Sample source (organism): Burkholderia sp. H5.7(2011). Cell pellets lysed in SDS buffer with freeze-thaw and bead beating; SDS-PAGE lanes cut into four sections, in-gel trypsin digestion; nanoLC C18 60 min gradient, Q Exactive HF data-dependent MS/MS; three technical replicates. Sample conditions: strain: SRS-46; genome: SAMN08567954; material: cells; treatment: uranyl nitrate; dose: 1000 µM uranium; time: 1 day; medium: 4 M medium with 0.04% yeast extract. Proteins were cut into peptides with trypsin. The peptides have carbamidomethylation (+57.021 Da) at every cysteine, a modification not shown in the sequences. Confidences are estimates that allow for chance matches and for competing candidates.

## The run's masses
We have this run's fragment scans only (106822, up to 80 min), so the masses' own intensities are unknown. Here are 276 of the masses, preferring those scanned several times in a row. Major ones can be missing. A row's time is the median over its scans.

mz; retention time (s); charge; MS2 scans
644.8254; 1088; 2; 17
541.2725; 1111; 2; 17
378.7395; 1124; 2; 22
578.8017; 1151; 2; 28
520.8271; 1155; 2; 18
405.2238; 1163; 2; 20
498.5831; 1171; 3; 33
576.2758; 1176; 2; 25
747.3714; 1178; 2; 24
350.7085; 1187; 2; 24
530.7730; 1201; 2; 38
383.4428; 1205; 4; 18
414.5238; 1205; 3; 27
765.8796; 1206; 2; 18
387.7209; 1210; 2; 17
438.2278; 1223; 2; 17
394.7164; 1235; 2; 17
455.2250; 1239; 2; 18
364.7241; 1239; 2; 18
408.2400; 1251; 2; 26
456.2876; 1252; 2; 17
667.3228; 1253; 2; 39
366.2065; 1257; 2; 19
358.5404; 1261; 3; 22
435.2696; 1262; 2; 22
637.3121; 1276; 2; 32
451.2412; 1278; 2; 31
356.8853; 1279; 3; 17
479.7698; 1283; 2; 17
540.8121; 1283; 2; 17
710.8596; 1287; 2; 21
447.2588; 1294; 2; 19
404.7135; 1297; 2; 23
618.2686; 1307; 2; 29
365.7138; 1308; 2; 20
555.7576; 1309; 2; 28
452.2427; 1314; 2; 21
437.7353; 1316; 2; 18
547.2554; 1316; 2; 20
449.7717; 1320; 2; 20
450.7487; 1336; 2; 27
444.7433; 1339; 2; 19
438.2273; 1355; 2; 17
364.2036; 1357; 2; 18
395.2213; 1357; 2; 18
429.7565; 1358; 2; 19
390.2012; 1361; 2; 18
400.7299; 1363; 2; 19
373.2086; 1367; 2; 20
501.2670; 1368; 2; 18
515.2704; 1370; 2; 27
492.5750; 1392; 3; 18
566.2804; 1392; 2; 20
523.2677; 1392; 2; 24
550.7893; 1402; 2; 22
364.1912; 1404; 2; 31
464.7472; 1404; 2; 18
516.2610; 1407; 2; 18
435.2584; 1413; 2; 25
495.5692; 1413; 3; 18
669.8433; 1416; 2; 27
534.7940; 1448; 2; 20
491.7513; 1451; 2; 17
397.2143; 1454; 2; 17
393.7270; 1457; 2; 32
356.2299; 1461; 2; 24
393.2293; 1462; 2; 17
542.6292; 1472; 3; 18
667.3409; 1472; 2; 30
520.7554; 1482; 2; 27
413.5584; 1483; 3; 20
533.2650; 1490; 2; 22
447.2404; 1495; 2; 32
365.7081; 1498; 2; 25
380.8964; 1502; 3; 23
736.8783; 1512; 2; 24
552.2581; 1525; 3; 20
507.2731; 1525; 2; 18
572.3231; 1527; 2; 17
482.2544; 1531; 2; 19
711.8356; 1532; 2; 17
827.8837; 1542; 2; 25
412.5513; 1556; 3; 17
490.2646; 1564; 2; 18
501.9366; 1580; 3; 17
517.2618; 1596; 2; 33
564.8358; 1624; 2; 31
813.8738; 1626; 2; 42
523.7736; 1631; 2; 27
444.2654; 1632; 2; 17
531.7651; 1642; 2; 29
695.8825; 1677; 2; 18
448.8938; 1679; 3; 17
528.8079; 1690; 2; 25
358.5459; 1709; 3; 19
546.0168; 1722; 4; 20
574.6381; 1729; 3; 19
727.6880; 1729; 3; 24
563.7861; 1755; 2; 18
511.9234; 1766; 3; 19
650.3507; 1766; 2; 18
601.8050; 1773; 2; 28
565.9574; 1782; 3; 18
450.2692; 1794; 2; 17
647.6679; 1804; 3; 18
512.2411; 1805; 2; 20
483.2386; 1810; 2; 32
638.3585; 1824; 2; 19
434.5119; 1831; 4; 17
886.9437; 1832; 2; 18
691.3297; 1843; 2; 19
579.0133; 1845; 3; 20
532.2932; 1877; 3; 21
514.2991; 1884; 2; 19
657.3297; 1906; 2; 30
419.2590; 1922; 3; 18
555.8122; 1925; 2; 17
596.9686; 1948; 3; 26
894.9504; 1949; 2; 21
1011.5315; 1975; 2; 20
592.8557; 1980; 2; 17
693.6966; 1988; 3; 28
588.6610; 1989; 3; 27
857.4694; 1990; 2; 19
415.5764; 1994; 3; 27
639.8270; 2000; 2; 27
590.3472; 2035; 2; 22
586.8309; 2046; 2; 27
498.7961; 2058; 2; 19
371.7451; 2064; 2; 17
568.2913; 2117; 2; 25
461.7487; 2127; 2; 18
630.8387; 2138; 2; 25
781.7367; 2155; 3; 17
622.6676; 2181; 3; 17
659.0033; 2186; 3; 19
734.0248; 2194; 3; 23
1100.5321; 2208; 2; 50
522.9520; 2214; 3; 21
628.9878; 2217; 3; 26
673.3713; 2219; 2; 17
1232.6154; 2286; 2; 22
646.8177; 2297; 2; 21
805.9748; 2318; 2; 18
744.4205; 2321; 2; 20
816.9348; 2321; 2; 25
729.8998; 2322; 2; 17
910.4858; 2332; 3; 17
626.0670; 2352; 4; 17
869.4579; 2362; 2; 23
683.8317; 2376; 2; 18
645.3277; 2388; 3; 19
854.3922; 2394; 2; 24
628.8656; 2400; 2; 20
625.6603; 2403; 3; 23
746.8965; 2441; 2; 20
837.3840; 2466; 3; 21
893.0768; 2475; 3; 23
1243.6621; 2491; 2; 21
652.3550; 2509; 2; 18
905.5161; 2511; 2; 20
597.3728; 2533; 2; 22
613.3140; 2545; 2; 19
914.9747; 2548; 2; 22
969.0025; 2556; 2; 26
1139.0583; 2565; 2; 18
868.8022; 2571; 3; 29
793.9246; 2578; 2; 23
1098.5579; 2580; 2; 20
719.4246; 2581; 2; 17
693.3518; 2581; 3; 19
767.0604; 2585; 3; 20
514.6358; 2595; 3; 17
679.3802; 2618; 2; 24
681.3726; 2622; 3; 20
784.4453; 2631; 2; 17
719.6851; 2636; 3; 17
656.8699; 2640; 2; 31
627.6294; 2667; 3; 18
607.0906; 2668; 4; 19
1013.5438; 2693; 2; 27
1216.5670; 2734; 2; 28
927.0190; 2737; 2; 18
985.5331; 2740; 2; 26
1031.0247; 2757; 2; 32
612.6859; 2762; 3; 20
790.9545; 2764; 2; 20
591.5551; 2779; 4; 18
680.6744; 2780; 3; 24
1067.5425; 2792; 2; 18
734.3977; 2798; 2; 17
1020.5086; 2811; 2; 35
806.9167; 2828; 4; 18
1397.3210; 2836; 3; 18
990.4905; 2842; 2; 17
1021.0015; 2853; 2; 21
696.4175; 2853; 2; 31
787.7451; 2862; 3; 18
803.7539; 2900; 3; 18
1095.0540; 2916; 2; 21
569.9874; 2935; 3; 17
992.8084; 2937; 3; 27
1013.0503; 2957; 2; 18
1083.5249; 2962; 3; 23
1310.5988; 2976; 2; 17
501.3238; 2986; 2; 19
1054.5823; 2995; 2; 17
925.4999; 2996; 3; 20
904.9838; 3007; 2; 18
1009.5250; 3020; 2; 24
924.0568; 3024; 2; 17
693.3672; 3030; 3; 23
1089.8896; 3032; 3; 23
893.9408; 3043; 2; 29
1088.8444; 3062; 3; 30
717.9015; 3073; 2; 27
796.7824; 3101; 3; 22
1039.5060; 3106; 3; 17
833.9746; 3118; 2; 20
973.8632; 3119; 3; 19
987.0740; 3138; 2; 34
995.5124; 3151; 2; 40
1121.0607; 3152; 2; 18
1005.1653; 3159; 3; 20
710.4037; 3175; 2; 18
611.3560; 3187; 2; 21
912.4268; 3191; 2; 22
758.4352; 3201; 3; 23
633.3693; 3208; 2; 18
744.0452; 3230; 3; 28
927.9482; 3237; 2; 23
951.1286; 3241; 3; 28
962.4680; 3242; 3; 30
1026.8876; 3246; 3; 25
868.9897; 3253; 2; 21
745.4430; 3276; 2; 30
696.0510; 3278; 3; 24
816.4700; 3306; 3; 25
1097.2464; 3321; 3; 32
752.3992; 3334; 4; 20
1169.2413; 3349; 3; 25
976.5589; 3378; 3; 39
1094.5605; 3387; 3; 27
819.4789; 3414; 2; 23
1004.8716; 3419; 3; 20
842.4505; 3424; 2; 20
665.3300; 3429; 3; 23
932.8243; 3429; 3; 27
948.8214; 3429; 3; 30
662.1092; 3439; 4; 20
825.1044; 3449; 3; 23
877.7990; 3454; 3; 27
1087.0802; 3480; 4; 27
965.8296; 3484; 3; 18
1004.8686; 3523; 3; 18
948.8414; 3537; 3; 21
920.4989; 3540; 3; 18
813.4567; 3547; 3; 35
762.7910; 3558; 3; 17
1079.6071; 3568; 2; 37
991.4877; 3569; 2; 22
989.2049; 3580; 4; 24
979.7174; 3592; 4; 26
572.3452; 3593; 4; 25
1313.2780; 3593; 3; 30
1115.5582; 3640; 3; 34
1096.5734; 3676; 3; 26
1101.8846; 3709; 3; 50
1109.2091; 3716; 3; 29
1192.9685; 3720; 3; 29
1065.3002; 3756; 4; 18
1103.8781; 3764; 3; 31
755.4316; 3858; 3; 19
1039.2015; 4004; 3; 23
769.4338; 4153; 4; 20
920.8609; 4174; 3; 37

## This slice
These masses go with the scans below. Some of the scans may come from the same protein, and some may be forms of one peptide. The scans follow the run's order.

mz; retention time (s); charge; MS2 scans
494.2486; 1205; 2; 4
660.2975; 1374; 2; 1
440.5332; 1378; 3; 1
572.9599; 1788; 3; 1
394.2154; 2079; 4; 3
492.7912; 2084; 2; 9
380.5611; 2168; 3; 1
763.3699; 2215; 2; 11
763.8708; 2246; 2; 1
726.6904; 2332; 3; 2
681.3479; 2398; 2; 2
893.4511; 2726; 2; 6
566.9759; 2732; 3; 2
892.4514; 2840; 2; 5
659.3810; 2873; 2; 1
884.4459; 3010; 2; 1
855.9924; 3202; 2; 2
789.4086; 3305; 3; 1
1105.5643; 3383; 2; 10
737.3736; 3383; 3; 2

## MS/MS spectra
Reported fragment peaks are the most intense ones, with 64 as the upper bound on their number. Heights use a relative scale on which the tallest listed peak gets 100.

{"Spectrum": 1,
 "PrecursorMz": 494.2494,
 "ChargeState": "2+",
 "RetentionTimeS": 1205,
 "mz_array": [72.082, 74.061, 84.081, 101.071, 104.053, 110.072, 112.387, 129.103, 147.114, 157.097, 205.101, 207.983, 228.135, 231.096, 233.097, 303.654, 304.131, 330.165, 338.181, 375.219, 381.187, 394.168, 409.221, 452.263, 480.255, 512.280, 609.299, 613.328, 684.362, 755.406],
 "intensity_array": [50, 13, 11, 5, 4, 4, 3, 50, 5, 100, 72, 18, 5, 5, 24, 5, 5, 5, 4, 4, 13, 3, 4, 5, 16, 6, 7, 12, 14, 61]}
Call: TMAATHVEK [almost certain, 99%]
Assignments: {"205.101": "a2", "755.406": "y7", "72.082": "immonium V", "129.103": "y1-H2O", "233.097": "b2", "684.362": "y6", "74.061": "a1", "381.187": "int. AATH", "613.328": "y5", "84.081": "immonium K-NH3", "512.280": "y4", "304.131": "b3", "147.114": "y1", "110.072": "immonium H", "375.219": "y3", "338.181": "int. THV", "409.221": "int. ATHV", "104.053": "immonium M"}

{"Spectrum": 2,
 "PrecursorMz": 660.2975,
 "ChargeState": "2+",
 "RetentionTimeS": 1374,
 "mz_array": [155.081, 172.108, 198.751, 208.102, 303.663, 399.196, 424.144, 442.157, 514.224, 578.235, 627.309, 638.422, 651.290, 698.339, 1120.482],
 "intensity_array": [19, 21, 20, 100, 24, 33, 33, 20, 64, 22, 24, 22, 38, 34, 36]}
Call: QADGSYALDHDK [highly likely, 90%]
Assignments: {"514.224": "y4", "651.290": "precursor-H2O 2+", "1120.482": "y10", "698.339": "y6", "399.196": "y3", "627.309": "y5", "578.235": "b11-H2O 2+", "172.108": "a2", "442.157": "b5-NH3"}

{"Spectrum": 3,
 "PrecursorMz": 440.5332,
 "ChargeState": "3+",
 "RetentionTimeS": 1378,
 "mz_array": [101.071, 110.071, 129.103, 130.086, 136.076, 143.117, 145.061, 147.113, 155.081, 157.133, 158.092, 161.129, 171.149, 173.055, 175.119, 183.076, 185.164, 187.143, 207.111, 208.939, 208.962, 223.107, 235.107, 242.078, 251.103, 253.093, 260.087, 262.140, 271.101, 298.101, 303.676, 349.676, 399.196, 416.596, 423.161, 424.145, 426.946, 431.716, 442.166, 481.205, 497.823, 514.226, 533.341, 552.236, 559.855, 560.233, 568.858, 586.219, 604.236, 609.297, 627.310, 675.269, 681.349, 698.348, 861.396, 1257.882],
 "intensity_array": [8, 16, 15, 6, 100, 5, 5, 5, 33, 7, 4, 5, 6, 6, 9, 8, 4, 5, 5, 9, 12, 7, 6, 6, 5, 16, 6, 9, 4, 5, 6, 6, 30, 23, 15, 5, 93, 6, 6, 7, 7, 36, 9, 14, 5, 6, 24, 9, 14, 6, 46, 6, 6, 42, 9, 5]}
The same neutral mass as scan 2, in a different charge state and at about the same time. Recurring here: scan 2's y3, y4, y5 and y6.
Call: QADGSYALDHDK [almost certain, 99%]
Assignments: {"136.076": "immonium Y", "627.310": "y5", "698.348": "y6", "514.226": "y4", "399.196": "y3", "253.093": "int. DH", "110.071": "immonium H", "129.103": "y1-H2O", "604.236": "b6-H2O", "552.236": "y10-NH3 2+", "262.140": "y2", "183.076": "b2-NH3", "101.071": "a1", "481.205": "int. LDHD", "223.107": "int. SY-CO", "609.297": "y5-H2O", "235.107": "int. YA", "260.087": "int. DGS", "675.269": "b7-H2O", "130.086": "y1-NH3", "349.676": "y6 2+", "173.055": "int. DG", "242.078": "int. DGS-H2O", "145.061": "int. GS", "147.113": "y1", "298.101": "b3-NH3", "207.111": "int. YA-CO", "251.103": "int. SY"}

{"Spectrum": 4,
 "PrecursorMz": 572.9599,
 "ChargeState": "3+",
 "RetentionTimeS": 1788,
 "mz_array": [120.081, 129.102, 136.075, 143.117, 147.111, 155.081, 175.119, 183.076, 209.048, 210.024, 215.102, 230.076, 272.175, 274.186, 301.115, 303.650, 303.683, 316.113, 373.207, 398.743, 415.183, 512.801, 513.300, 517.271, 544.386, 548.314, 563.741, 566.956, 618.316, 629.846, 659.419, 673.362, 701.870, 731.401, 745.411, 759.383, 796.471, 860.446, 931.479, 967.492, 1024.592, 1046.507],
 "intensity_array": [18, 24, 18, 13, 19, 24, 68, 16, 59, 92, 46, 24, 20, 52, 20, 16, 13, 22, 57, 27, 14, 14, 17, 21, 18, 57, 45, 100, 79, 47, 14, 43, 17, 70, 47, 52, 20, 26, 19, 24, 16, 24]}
Against scan 3, the neutral mass is about 397.28 Da heavier. Shifted by that mass, divided by the ion's charge: that scan's y1 to 544.386 (y4 here), y2 to 659.419 (y5 here), y3 to 796.471 (y6 here), y5 to 1024.592 (y8 here), y6 2+ to 548.314 (y9 2+ here).
Call: QADGSYALDHDKLKR [almost certain, 99%]
Assignments: {"566.956": "precursor-H2O 3+", "175.119": "y1", "548.314": "y9 2+", "759.383": "y13 2+", "629.846": "y10 2+", "673.362": "y11 2+", "398.743": "y6 2+", "796.471": "y6", "544.386": "y4", "136.075": "immonium Y", "701.870": "y12 2+", "513.300": "y8 2+ isotope", "183.076": "b2-NH3", "1024.592": "y8", "659.419": "y5", "512.801": "y8 2+"}

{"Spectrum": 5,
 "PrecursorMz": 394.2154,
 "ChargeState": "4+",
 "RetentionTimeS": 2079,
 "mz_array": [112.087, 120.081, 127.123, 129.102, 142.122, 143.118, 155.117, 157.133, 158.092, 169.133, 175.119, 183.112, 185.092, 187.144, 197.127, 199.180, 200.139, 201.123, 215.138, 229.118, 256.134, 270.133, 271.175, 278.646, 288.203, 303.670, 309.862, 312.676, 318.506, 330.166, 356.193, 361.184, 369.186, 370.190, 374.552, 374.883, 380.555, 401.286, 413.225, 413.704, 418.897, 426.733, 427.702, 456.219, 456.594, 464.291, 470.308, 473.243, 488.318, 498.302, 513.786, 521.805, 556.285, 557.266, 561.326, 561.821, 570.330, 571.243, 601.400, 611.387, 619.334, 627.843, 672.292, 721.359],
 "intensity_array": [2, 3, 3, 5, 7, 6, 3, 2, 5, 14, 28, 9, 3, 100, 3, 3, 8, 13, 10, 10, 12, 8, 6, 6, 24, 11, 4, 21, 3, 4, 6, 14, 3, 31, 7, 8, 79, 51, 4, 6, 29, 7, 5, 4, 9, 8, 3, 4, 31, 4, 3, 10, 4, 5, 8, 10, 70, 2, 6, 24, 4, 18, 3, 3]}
Call: none found

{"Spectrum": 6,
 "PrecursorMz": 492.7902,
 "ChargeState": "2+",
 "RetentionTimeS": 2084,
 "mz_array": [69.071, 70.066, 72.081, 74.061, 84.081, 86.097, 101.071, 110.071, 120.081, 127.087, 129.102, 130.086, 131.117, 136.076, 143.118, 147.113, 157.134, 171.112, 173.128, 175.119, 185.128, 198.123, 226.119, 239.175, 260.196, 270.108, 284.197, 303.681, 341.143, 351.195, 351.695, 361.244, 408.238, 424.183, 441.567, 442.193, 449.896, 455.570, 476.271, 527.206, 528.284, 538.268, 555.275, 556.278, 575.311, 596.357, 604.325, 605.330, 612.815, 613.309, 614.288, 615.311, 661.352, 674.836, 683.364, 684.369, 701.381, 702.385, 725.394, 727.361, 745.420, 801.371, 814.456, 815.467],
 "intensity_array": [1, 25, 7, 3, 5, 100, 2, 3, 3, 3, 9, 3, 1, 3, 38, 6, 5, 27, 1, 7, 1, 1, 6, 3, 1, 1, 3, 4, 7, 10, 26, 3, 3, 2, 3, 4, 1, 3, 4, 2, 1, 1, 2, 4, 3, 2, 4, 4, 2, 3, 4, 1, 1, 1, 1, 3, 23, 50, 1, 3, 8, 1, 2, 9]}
Call: GILPQDTLK [almost certain, 99%]
Assignments: {"86.097": "immonium L/I", "143.118": "a2", "171.112": "b2", "70.066": "immonium P", "701.381": "y6", "351.195": "y6 2+", "129.102": "y1-H2O", "341.143": "int. PQD", "226.119": "int. PQ", "147.113": "y1", "84.081": "immonium K-NH3", "476.271": "y4", "442.193": "int. PQDT", "604.325": "y5", "361.244": "y3", "284.197": "b3", "74.061": "immonium T", "130.086": "y1-NH3", "555.275": "int. PQDTL", "101.071": "immonium Q", "260.196": "y2", "198.123": "int. PQ-CO"}

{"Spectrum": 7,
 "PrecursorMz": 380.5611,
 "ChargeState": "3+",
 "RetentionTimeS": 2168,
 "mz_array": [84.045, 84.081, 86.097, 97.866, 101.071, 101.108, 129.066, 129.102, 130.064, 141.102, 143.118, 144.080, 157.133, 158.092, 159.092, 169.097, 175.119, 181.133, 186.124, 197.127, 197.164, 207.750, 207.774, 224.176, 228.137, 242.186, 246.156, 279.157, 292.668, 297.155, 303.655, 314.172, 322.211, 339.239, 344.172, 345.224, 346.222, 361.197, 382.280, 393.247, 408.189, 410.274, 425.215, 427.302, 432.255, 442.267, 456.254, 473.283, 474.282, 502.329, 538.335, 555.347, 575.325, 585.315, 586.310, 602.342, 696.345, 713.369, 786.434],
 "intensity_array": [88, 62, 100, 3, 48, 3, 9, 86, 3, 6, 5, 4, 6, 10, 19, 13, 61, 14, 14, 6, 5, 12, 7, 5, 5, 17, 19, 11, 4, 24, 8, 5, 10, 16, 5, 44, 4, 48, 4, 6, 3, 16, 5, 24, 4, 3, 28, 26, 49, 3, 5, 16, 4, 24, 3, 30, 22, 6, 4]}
Call: KIPAQQLWR [almost certain, 99%]
Assignments: {"86.097": "immonium L/I", "84.045": "immonium Q-NH3", "84.081": "immonium K-NH3", "175.119": "y1", "474.282": "y3", "361.197": "y2", "101.071": "immonium Q", "602.342": "y4", "297.155": "int. PAQ", "585.315": "y4-NH3", "159.092": "immonium W", "242.186": "b2", "339.239": "b3", "410.274": "b4", "169.097": "int. PA", "322.211": "b3-NH3", "158.092": "y1-NH3", "197.127": "b4-NH3 2+", "713.369": "y5-NH3", "141.102": "int. PA-CO", "393.247": "b4-NH3", "224.176": "b2-H2O", "425.215": "int. PAQQ", "344.172": "y2-NH3", "538.335": "b5", "382.280": "a4", "101.108": "a1"}

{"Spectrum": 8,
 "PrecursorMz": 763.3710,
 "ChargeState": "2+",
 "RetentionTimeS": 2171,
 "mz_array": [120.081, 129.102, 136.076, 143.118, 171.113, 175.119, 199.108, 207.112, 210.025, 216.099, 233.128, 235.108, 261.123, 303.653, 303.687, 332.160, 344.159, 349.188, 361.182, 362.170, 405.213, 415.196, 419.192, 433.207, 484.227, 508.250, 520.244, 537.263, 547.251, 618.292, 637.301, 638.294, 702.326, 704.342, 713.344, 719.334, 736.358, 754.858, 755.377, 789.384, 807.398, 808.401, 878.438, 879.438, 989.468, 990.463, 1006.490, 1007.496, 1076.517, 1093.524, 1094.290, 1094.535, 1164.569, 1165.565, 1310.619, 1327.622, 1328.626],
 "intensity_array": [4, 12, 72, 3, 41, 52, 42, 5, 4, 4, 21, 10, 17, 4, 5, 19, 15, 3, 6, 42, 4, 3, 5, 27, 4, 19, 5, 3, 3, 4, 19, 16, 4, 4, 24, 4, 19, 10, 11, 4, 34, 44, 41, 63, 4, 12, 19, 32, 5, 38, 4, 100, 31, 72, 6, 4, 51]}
Call: TPYASQAAVEFADR [almost certain, 99%]
Assignments: {"136.076": "immonium Y", "175.119": "y1", "199.108": "b2", "362.170": "b3", "878.438": "y8", "171.113": "a2", "1093.524": "y10", "807.398": "y7", "1164.569": "y11", "433.207": "b4", "233.128": "int. PY-CO", "736.358": "y6", "1006.490": "y9", "332.160": "int. PYA", "508.250": "y4", "261.123": "int. PY", "344.159": "b3-H2O", "235.108": "int. YA", "754.858": "precursor-NH3 2+", "361.182": "y3", "520.244": "b5", "207.112": "int. YA-CO", "419.192": "int. PYAS", "719.334": "b7", "405.213": "a4", "120.081": "immonium F", "989.468": "y9-NH3", "1327.622": "y12", "216.099": "int. SQ", "789.384": "y7-H2O", "415.196": "b4-H2O", "547.251": "int. PYASQ"}

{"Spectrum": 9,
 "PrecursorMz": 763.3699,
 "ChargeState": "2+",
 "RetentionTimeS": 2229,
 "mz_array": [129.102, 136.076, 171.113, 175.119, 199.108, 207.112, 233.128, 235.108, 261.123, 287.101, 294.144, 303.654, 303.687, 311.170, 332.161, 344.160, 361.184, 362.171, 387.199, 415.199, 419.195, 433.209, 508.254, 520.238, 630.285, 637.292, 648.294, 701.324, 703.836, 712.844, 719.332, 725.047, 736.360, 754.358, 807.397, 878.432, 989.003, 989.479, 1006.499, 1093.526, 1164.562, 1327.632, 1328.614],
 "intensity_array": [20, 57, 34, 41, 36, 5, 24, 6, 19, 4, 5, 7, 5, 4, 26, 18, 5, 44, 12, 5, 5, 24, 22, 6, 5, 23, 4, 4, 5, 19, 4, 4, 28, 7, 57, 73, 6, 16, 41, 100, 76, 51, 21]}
Same precursor as scan 8. Shared peaks include scan 8's y4, y6, y7, y8, y9, y10, y11 and y12.
Call: TPYASQAAVEFADR [almost certain, 99%]
Assignments: {"1093.526": "y10", "1164.562": "y11", "878.432": "y8", "136.076": "immonium Y", "807.397": "y7", "1327.632": "y12", "362.171": "b3", "1006.499": "y9", "175.119": "y1", "199.108": "b2", "171.113": "a2", "736.360": "y6", "332.161": "int. PYA", "233.128": "int. PY-CO", "433.209": "b4", "637.292": "y5", "508.254": "y4", "712.844": "y13 2+", "261.123": "int. PY", "344.160": "b3-H2O", "989.479": "y9-NH3", "754.358": "precursor-H2O 2+", "235.108": "int. YA", "520.238": "b5", "361.184": "y3", "207.112": "int. YA-CO", "415.199": "b4-H2O", "630.285": "b6-H2O", "703.836": "y13-H2O 2+", "419.195": "int. PYAS", "719.332": "b7", "648.294": "b6", "701.324": "b7-H2O"}

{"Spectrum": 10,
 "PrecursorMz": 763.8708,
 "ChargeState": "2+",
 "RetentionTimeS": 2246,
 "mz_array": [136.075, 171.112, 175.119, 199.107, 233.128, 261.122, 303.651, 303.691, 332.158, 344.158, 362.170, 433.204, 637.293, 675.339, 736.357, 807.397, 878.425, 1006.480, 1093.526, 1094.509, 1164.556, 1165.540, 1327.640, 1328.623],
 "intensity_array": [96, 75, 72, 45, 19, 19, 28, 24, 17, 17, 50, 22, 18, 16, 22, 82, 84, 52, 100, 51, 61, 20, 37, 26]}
Call: TPYASQAAVEFADR as its M+1 isotope [highly likely, 90%]
Assignments: {"1093.526": "y10", "136.075": "immonium Y", "878.425": "y8", "807.397": "y7", "171.112": "a2", "175.119": "y1", "1164.556": "y11", "1006.480": "y9", "362.170": "b3", "199.107": "b2", "1327.640": "y12", "433.204": "b4", "736.357": "y6", "1165.540": "b11", "233.128": "int. PY-CO", "261.122": "int. PY", "637.293": "y5", "332.158": "int. PYA", "344.158": "b3-H2O"}

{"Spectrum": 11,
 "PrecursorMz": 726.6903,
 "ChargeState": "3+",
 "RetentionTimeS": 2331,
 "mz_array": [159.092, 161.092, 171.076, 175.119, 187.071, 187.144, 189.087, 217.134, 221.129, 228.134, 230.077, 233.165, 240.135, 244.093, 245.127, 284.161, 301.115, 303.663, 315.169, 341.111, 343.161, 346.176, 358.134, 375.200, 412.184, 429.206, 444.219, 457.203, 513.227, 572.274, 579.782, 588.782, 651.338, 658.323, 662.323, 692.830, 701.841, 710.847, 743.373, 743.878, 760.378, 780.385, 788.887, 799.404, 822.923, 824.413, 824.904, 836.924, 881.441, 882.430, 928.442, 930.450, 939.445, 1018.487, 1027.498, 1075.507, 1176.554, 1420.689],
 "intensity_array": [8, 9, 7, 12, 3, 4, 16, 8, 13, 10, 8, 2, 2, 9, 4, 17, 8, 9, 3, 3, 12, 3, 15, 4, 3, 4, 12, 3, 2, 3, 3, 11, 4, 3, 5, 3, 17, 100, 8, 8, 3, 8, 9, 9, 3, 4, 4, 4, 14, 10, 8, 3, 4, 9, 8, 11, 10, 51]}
Call: STINDAGVPFTGHTEYLAER [almost certain, 99%]
Assignments: {"710.847": "y12 2+", "1420.689": "y12", "284.161": "b3-H2O", "701.841": "y12-H2O 2+", "189.087": "b2", "358.134": "int. NDAG", "881.441": "y7", "343.161": "int. IND", "175.119": "y1", "1075.507": "y9", "588.782": "y10 2+", "228.134": "int. IN", "1176.554": "y10", "1018.487": "y8", "244.093": "int. DAG", "788.887": "y14 2+", "161.092": "a2", "301.115": "int. NDA", "230.077": "int. ND", "780.385": "y6", "217.134": "int. PF-CO", "171.076": "b2-H2O", "662.323": "y11 2+", "651.338": "y5", "824.413": "y15 2+", "245.127": "int. PF", "375.200": "y3", "930.450": "y17-NH3 2+", "346.176": "int. PFT", "579.782": "y10-H2O 2+", "760.378": "y13 2+", "187.071": "int. DA", "513.227": "b5-H2O"}

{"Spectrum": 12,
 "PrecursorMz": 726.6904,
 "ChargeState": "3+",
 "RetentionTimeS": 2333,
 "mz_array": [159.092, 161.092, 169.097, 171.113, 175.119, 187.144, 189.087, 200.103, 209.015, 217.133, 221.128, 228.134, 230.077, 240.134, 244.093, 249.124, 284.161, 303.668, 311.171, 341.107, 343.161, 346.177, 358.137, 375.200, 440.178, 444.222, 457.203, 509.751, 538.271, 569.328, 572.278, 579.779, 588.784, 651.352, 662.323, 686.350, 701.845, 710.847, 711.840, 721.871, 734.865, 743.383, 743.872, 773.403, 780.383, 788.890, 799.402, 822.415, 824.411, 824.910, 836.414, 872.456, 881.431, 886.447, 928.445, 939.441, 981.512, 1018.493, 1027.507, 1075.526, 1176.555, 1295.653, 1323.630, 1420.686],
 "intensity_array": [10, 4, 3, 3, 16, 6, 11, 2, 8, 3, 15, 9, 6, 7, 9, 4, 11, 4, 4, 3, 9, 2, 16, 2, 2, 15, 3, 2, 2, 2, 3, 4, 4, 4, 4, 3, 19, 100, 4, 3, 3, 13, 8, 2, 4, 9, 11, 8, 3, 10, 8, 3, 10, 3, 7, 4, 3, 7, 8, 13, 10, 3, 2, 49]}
Same precursor as scan 11 and at about the same time. Recurring here: scan 11's y9, y10, y10 2+, y11 2+, y12, y12 2+, y14 2+ and y15 2+.
Call: STINDAGVPFTGHTEYLAER [almost certain, 99%]
Assignments: {"710.847": "y12 2+", "1420.686": "y12", "701.845": "y12-H2O 2+", "175.119": "y1", "358.137": "int. NDAG", "221.128": "int. FT-CO", "1075.526": "y9", "189.087": "b2", "284.161": "b3-H2O", "881.431": "y7", "1176.555": "y10", "343.161": "int. IND", "228.134": "int. IN", "788.890": "y14 2+", "244.093": "int. DAG", "1018.493": "y8", "230.077": "int. ND", "588.784": "y10 2+", "651.352": "y5", "161.092": "a2", "662.323": "y11 2+", "579.779": "y10-H2O 2+", "780.383": "y6", "249.124": "int. FT", "824.411": "y15 2+", "1323.630": "y11", "509.751": "y8 2+", "375.200": "y3", "346.177": "int. PFT"}

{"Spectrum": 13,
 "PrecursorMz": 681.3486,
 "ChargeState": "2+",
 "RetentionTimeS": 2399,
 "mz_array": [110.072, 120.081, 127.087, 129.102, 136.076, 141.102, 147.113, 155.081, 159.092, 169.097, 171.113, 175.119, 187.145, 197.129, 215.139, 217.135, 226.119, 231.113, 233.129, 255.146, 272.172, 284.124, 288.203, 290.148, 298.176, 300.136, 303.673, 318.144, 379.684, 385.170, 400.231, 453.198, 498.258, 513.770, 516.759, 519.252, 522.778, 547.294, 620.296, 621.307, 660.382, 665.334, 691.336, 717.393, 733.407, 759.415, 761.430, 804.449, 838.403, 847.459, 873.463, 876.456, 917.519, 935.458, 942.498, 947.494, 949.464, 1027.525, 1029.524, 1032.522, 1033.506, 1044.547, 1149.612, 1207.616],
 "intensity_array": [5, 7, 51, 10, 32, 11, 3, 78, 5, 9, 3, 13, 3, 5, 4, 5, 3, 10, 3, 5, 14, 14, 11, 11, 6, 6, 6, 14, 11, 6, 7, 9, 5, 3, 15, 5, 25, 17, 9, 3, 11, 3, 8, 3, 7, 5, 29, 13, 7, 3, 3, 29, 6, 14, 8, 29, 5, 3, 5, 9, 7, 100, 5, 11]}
Call: GPYPADTLFQPR [almost certain, 99%]
Assignments: {"1044.547": "y9", "155.081": "b2", "127.087": "a2", "136.076": "immonium Y", "761.430": "y6", "947.494": "y8", "876.456": "y7", "522.778": "y9 2+", "547.294": "y4", "318.144": "b3", "272.172": "y2", "284.124": "int. PAD", "175.119": "y1", "660.382": "y5", "141.102": "int. PA-CO", "290.148": "a3", "1207.616": "y10", "169.097": "int. PA", "120.081": "immonium F", "400.231": "y3", "300.136": "b3-H2O", "385.170": "int. PADT", "197.129": "int. TL-H2O", "255.146": "y2-NH3", "498.258": "int. PADTL", "215.139": "int. TL", "187.145": "int. TL-CO", "226.119": "int. QP", "1027.525": "y9-NH3", "513.770": "y9-H2O 2+"}

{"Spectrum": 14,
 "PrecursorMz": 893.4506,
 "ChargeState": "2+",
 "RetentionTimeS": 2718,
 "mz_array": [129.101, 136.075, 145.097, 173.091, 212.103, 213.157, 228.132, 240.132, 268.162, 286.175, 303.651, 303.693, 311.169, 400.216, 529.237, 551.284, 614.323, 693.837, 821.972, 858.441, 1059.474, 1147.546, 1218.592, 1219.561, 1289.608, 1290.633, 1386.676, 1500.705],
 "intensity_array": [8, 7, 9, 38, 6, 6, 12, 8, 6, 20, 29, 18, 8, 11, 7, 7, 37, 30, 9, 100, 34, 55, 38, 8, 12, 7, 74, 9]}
Call: unknown

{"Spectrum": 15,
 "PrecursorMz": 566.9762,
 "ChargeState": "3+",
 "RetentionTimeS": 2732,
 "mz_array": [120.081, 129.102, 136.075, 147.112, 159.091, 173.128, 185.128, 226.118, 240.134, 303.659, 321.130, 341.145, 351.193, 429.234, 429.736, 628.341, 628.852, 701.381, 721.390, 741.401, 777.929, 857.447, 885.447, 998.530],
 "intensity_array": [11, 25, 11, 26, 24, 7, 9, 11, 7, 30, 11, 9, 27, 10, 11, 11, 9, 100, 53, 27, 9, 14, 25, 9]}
Relative to scan 6, this peptide measures about 714.34 Da heavier. Shared peaks include that scan's y1, y6 and y6 2+. Moved by the same mass: that scan's b2 to 885.447 (b8 here), b3 to 998.530 (b9 here).
Call: GSLWDRGILPQDTLK [highly likely, 90%]
Assignments: {"701.381": "y6", "721.390": "y12 2+", "351.193": "y6 2+", "147.112": "y1", "129.102": "y1-H2O", "885.447": "b8", "159.091": "immonium W", "226.118": "int. PQ", "628.341": "y11 2+", "341.145": "int. PQD", "777.929": "y13 2+", "998.530": "b9", "240.134": "b3-H2O"}

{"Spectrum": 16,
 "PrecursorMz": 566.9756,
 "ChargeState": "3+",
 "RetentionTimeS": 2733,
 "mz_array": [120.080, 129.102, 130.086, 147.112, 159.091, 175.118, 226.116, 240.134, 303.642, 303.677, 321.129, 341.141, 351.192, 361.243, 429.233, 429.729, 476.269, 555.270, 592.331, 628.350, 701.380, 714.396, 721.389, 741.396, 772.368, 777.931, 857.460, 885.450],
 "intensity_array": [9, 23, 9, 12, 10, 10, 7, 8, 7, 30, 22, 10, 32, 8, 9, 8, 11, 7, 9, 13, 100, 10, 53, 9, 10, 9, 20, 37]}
Same precursor as scan 15 and at about the same time. Shared peaks include that scan's b8, y1, y6, y6 2+, y11 2+, y12 2+ and y13 2+.
Call: GSLWDRGILPQDTLK [almost certain, 99%]
Assignments: {"701.380": "y6", "721.389": "y12 2+", "885.450": "b8", "351.192": "y6 2+", "129.102": "y1-H2O", "857.460": "a8", "628.350": "y11 2+", "147.112": "y1", "476.269": "y4", "772.368": "b7", "159.091": "immonium W", "341.141": "int. PQD", "777.931": "y13 2+", "130.086": "y1-NH3", "240.134": "b3-H2O", "361.243": "y3", "226.116": "int. PQ", "555.270": "int. PQDTL"}

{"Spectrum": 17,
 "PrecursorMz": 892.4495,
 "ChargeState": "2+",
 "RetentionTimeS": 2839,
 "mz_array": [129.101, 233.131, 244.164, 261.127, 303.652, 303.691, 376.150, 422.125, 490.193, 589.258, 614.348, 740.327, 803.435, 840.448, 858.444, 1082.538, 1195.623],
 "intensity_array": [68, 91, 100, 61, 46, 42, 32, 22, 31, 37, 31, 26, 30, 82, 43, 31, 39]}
Call: M[Oxidation]LDNVIDINYYAVPK [highly likely, 90%]
Assignments: {"244.164": "y2", "233.131": "a2", "129.101": "y1-H2O", "261.127": "b2", "1195.623": "y10", "589.258": "b5", "376.150": "b3", "490.193": "b4", "1082.538": "y9"}

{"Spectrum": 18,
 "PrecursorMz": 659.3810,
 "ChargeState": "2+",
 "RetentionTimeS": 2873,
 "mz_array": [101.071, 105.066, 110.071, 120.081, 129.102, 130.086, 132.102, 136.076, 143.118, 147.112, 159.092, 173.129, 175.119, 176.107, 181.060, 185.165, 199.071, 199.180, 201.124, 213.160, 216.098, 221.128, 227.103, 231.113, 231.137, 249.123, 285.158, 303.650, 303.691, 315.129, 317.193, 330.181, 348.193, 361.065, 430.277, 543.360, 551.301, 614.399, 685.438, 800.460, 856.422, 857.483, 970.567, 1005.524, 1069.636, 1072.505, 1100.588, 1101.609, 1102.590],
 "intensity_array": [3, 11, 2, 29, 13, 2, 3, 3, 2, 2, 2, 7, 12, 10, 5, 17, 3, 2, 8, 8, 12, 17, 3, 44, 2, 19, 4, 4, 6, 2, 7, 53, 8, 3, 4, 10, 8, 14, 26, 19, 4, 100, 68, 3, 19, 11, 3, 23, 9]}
Call: FTVLGDAALIAAR [almost certain, 99%]
Assignments: {"857.483": "y9", "970.567": "y10", "330.181": "b3-H2O", "231.113": "b2-H2O", "120.081": "immonium F", "685.438": "y7", "1069.636": "y11", "800.460": "y8", "249.123": "b2", "185.165": "int. VL-CO", "221.128": "a2", "614.399": "y6", "175.119": "y1", "543.360": "y5", "213.160": "int. VL", "348.193": "b3", "201.124": "int. TV", "173.129": "int. TV-CO", "317.193": "y3", "430.277": "y4", "315.129": "int. GDAA"}

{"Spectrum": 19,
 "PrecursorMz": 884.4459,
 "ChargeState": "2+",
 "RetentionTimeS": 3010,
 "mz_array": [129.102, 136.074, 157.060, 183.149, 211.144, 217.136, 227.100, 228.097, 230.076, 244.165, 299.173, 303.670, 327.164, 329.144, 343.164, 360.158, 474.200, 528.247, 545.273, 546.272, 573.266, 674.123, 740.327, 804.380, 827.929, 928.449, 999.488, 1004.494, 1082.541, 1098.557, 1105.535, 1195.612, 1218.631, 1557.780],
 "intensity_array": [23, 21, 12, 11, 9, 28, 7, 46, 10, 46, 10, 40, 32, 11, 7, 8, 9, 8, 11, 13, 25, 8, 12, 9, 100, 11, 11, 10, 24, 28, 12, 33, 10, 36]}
Against scan 17, this peptide measures about 16.01 Da lighter. Recurring here: scan 17's y2, y9 and y10.
Call: MLDNVIDINYYAVPK [highly likely, 90%]
Assignments: {"244.165": "y2", "1195.612": "y10", "217.136": "a2", "573.266": "b5", "1082.541": "y9", "129.102": "y1-H2O", "136.074": "immonium Y", "329.144": "int. DNV", "545.273": "a5", "474.200": "b4", "360.158": "b3"}
Probably mixed in: IPPEILTSLSGIDEAGR, 2+, precursor 884.48. Ions: b2 211.144, y8 804.380, y10 1004.494, y11 1105.535, y12 1218.631

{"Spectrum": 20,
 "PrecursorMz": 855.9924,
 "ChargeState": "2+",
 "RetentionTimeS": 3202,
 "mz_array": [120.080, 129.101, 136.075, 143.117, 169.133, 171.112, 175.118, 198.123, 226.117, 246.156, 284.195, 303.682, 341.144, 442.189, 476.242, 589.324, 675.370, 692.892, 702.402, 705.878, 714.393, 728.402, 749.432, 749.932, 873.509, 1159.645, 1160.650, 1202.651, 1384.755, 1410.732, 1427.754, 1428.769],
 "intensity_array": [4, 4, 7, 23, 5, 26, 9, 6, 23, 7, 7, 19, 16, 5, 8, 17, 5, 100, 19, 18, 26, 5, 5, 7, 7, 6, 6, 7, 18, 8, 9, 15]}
Relative to scan 6, this peptide measures about 726.40 Da heavier. The peaks in common include that scan's b2 and b3. Moved by the same mass, divided by the ion's charge: scan 6's y1 to 873.509 (y7 here), y4 to 1202.651 (y10 here), y6 to 1427.754 (y12 here), y6 2+ to 714.393 (y12 2+ here).
Call: GILPQDTLK[Carbamyl]LLTEAR [highly likely, 90%]
Assignments: {"714.393": "y12 2+", "171.112": "b2", "143.117": "a2", "226.117": "int. PQ", "702.402": "y6", "705.878": "y12-NH3 2+", "589.324": "y5", "341.144": "int. PQD", "1428.769": "y12 isotope", "175.118": "y1", "1427.754": "y12", "476.242": "y4", "1410.732": "y12-NH3", "1202.651": "y10", "246.156": "y2", "284.195": "b3", "873.509": "y7", "198.123": "int. PQ-CO", "442.189": "int. PQDT"}

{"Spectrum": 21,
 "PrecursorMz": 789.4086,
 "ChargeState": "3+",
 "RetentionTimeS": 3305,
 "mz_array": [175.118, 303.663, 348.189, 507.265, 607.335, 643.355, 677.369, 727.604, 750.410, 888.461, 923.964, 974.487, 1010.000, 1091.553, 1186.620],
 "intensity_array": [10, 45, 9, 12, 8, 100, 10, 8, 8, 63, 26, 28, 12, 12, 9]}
Call: AIYATAFEVDPTWLVEAASRR [highly likely, 90%]
Assignments: {"643.355": "y11 2+", "888.461": "y15 2+", "974.487": "y17 2+", "923.964": "y16 2+", "1010.000": "y18 2+", "1091.553": "y19 2+", "175.118": "y1", "348.189": "b3", "750.410": "y13 2+"}

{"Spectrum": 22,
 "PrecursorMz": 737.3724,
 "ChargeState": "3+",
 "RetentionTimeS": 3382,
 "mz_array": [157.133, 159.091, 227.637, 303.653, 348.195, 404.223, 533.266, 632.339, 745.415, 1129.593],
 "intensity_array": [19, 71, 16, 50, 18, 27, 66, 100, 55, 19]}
Call: AIYATAFEVDPTWLVEAASR [highly likely, 90%]
Assignments: {"632.339": "y6", "159.091": "immonium W", "533.266": "y5", "745.415": "y7", "404.223": "y4", "1129.593": "y10", "157.133": "a2", "348.195": "b3"}

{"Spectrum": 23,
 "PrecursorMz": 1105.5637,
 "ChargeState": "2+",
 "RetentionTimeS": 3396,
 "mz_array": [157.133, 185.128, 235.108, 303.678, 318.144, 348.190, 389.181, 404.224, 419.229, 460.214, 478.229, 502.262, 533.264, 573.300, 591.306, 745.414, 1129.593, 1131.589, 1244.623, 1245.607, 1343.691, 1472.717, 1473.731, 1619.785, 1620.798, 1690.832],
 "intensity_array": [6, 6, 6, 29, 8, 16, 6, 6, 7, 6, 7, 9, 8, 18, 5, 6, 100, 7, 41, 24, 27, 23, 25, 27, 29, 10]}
The same neutral mass as scan 22, in a different charge state and at about the same time. Shared peaks include scan 22's b3, y4, y5, y7 and y10.
Call: AIYATAFEVDPTWLVEAASR [almost certain, 99%]
Assignments: {"1129.593": "y10", "1244.623": "y11", "1620.798": "y14 isotope", "1343.691": "y12", "1619.785": "y14", "1473.731": "y13 isotope", "1472.717": "y13", "573.300": "b6-H2O", "348.190": "b3", "1690.832": "y15", "502.262": "b5-H2O", "533.264": "y5", "419.229": "b4", "745.414": "y7", "185.128": "b2", "157.133": "a2", "404.224": "y4", "235.108": "int. YA", "591.306": "b6"}

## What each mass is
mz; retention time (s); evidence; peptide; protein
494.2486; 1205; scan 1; TMAATHVEK; Ribonucleoside-diphosphate reductase (A0AAW3N9J5)
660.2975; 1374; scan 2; QADGSYALDHDK; Ribonucleoside-diphosphate reductase (A0AAW3N9J5)
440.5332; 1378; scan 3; QADGSYALDHDK; Ribonucleoside-diphosphate reductase (A0AAW3N9J5)
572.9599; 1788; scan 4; QADGSYALDHDKLKR; Ribonucleoside-diphosphate reductase (A0AAW3N9J5)
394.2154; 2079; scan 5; unassigned; -
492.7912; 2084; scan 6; GILPQDTLK; Ribonucleoside-diphosphate reductase (A0AAW3N9J5)
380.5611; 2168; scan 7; KIPAQQLWR; Ribonucleoside-diphosphate reductase (A0AAW3N9J5)
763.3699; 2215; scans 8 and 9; TPYASQAAVEFADR; Ribonucleoside-diphosphate reductase (A0AAW3N9J5)
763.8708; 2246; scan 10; TPYASQAAVEFADR as its M+1 isotope; Ribonucleoside-diphosphate reductase (A0AAW3N9J5)
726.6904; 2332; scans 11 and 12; STINDAGVPFTGHTEYLAER; pdxA
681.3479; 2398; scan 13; GPYPADTLFQPR; pdxA
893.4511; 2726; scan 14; unassigned; -
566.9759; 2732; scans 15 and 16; GSLWDRGILPQDTLK; Ribonucleoside-diphosphate reductase (A0AAW3N9J5)
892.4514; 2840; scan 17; M[Oxidation]LDNVIDINYYAVPK; Ribonucleoside-diphosphate reductase (A0AAW3N9J5)
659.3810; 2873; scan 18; FTVLGDAALIAAR; pdxA
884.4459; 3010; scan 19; MLDNVIDINYYAVPK; Ribonucleoside-diphosphate reductase (A0AAW3N9J5)
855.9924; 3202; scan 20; GILPQDTLK[Carbamyl]LLTEAR; Ribonucleoside-diphosphate reductase (A0AAW3N9J5)
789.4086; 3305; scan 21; AIYATAFEVDPTWLVEAASRR; Ribonucleoside-diphosphate reductase (A0AAW3N9J5)
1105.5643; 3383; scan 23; AIYATAFEVDPTWLVEAASR; Ribonucleoside-diphosphate reductase (A0AAW3N9J5)
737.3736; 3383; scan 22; AIYATAFEVDPTWLVEAASR; Ribonucleoside-diphosphate reductase (A0AAW3N9J5)

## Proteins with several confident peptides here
- Scans 1, 2, 3, 4, 6, 7, 8, 9, 10, 15, 16, 17, 19, 20, 21, 22 and 23: 11 peptides of Ribonucleoside-diphosphate reductase (WK53_14700, A0AAW3N9J5, Burkholderia ubonensis). These scans cover residues 542-550, 617-631, 639-653, 680-693, 721-741, 852-872 and 914-922 of its 990 residues.
- Scans 11, 12, 13 and 18: 3 peptides of 4-hydroxythreonine-4-phosphate dehydrogenase (pdxA, A0ABD6Q938, Burkholderia ubonensis). These scans cover residues 39-51, 119-138 and 240-251 of its 334 residues.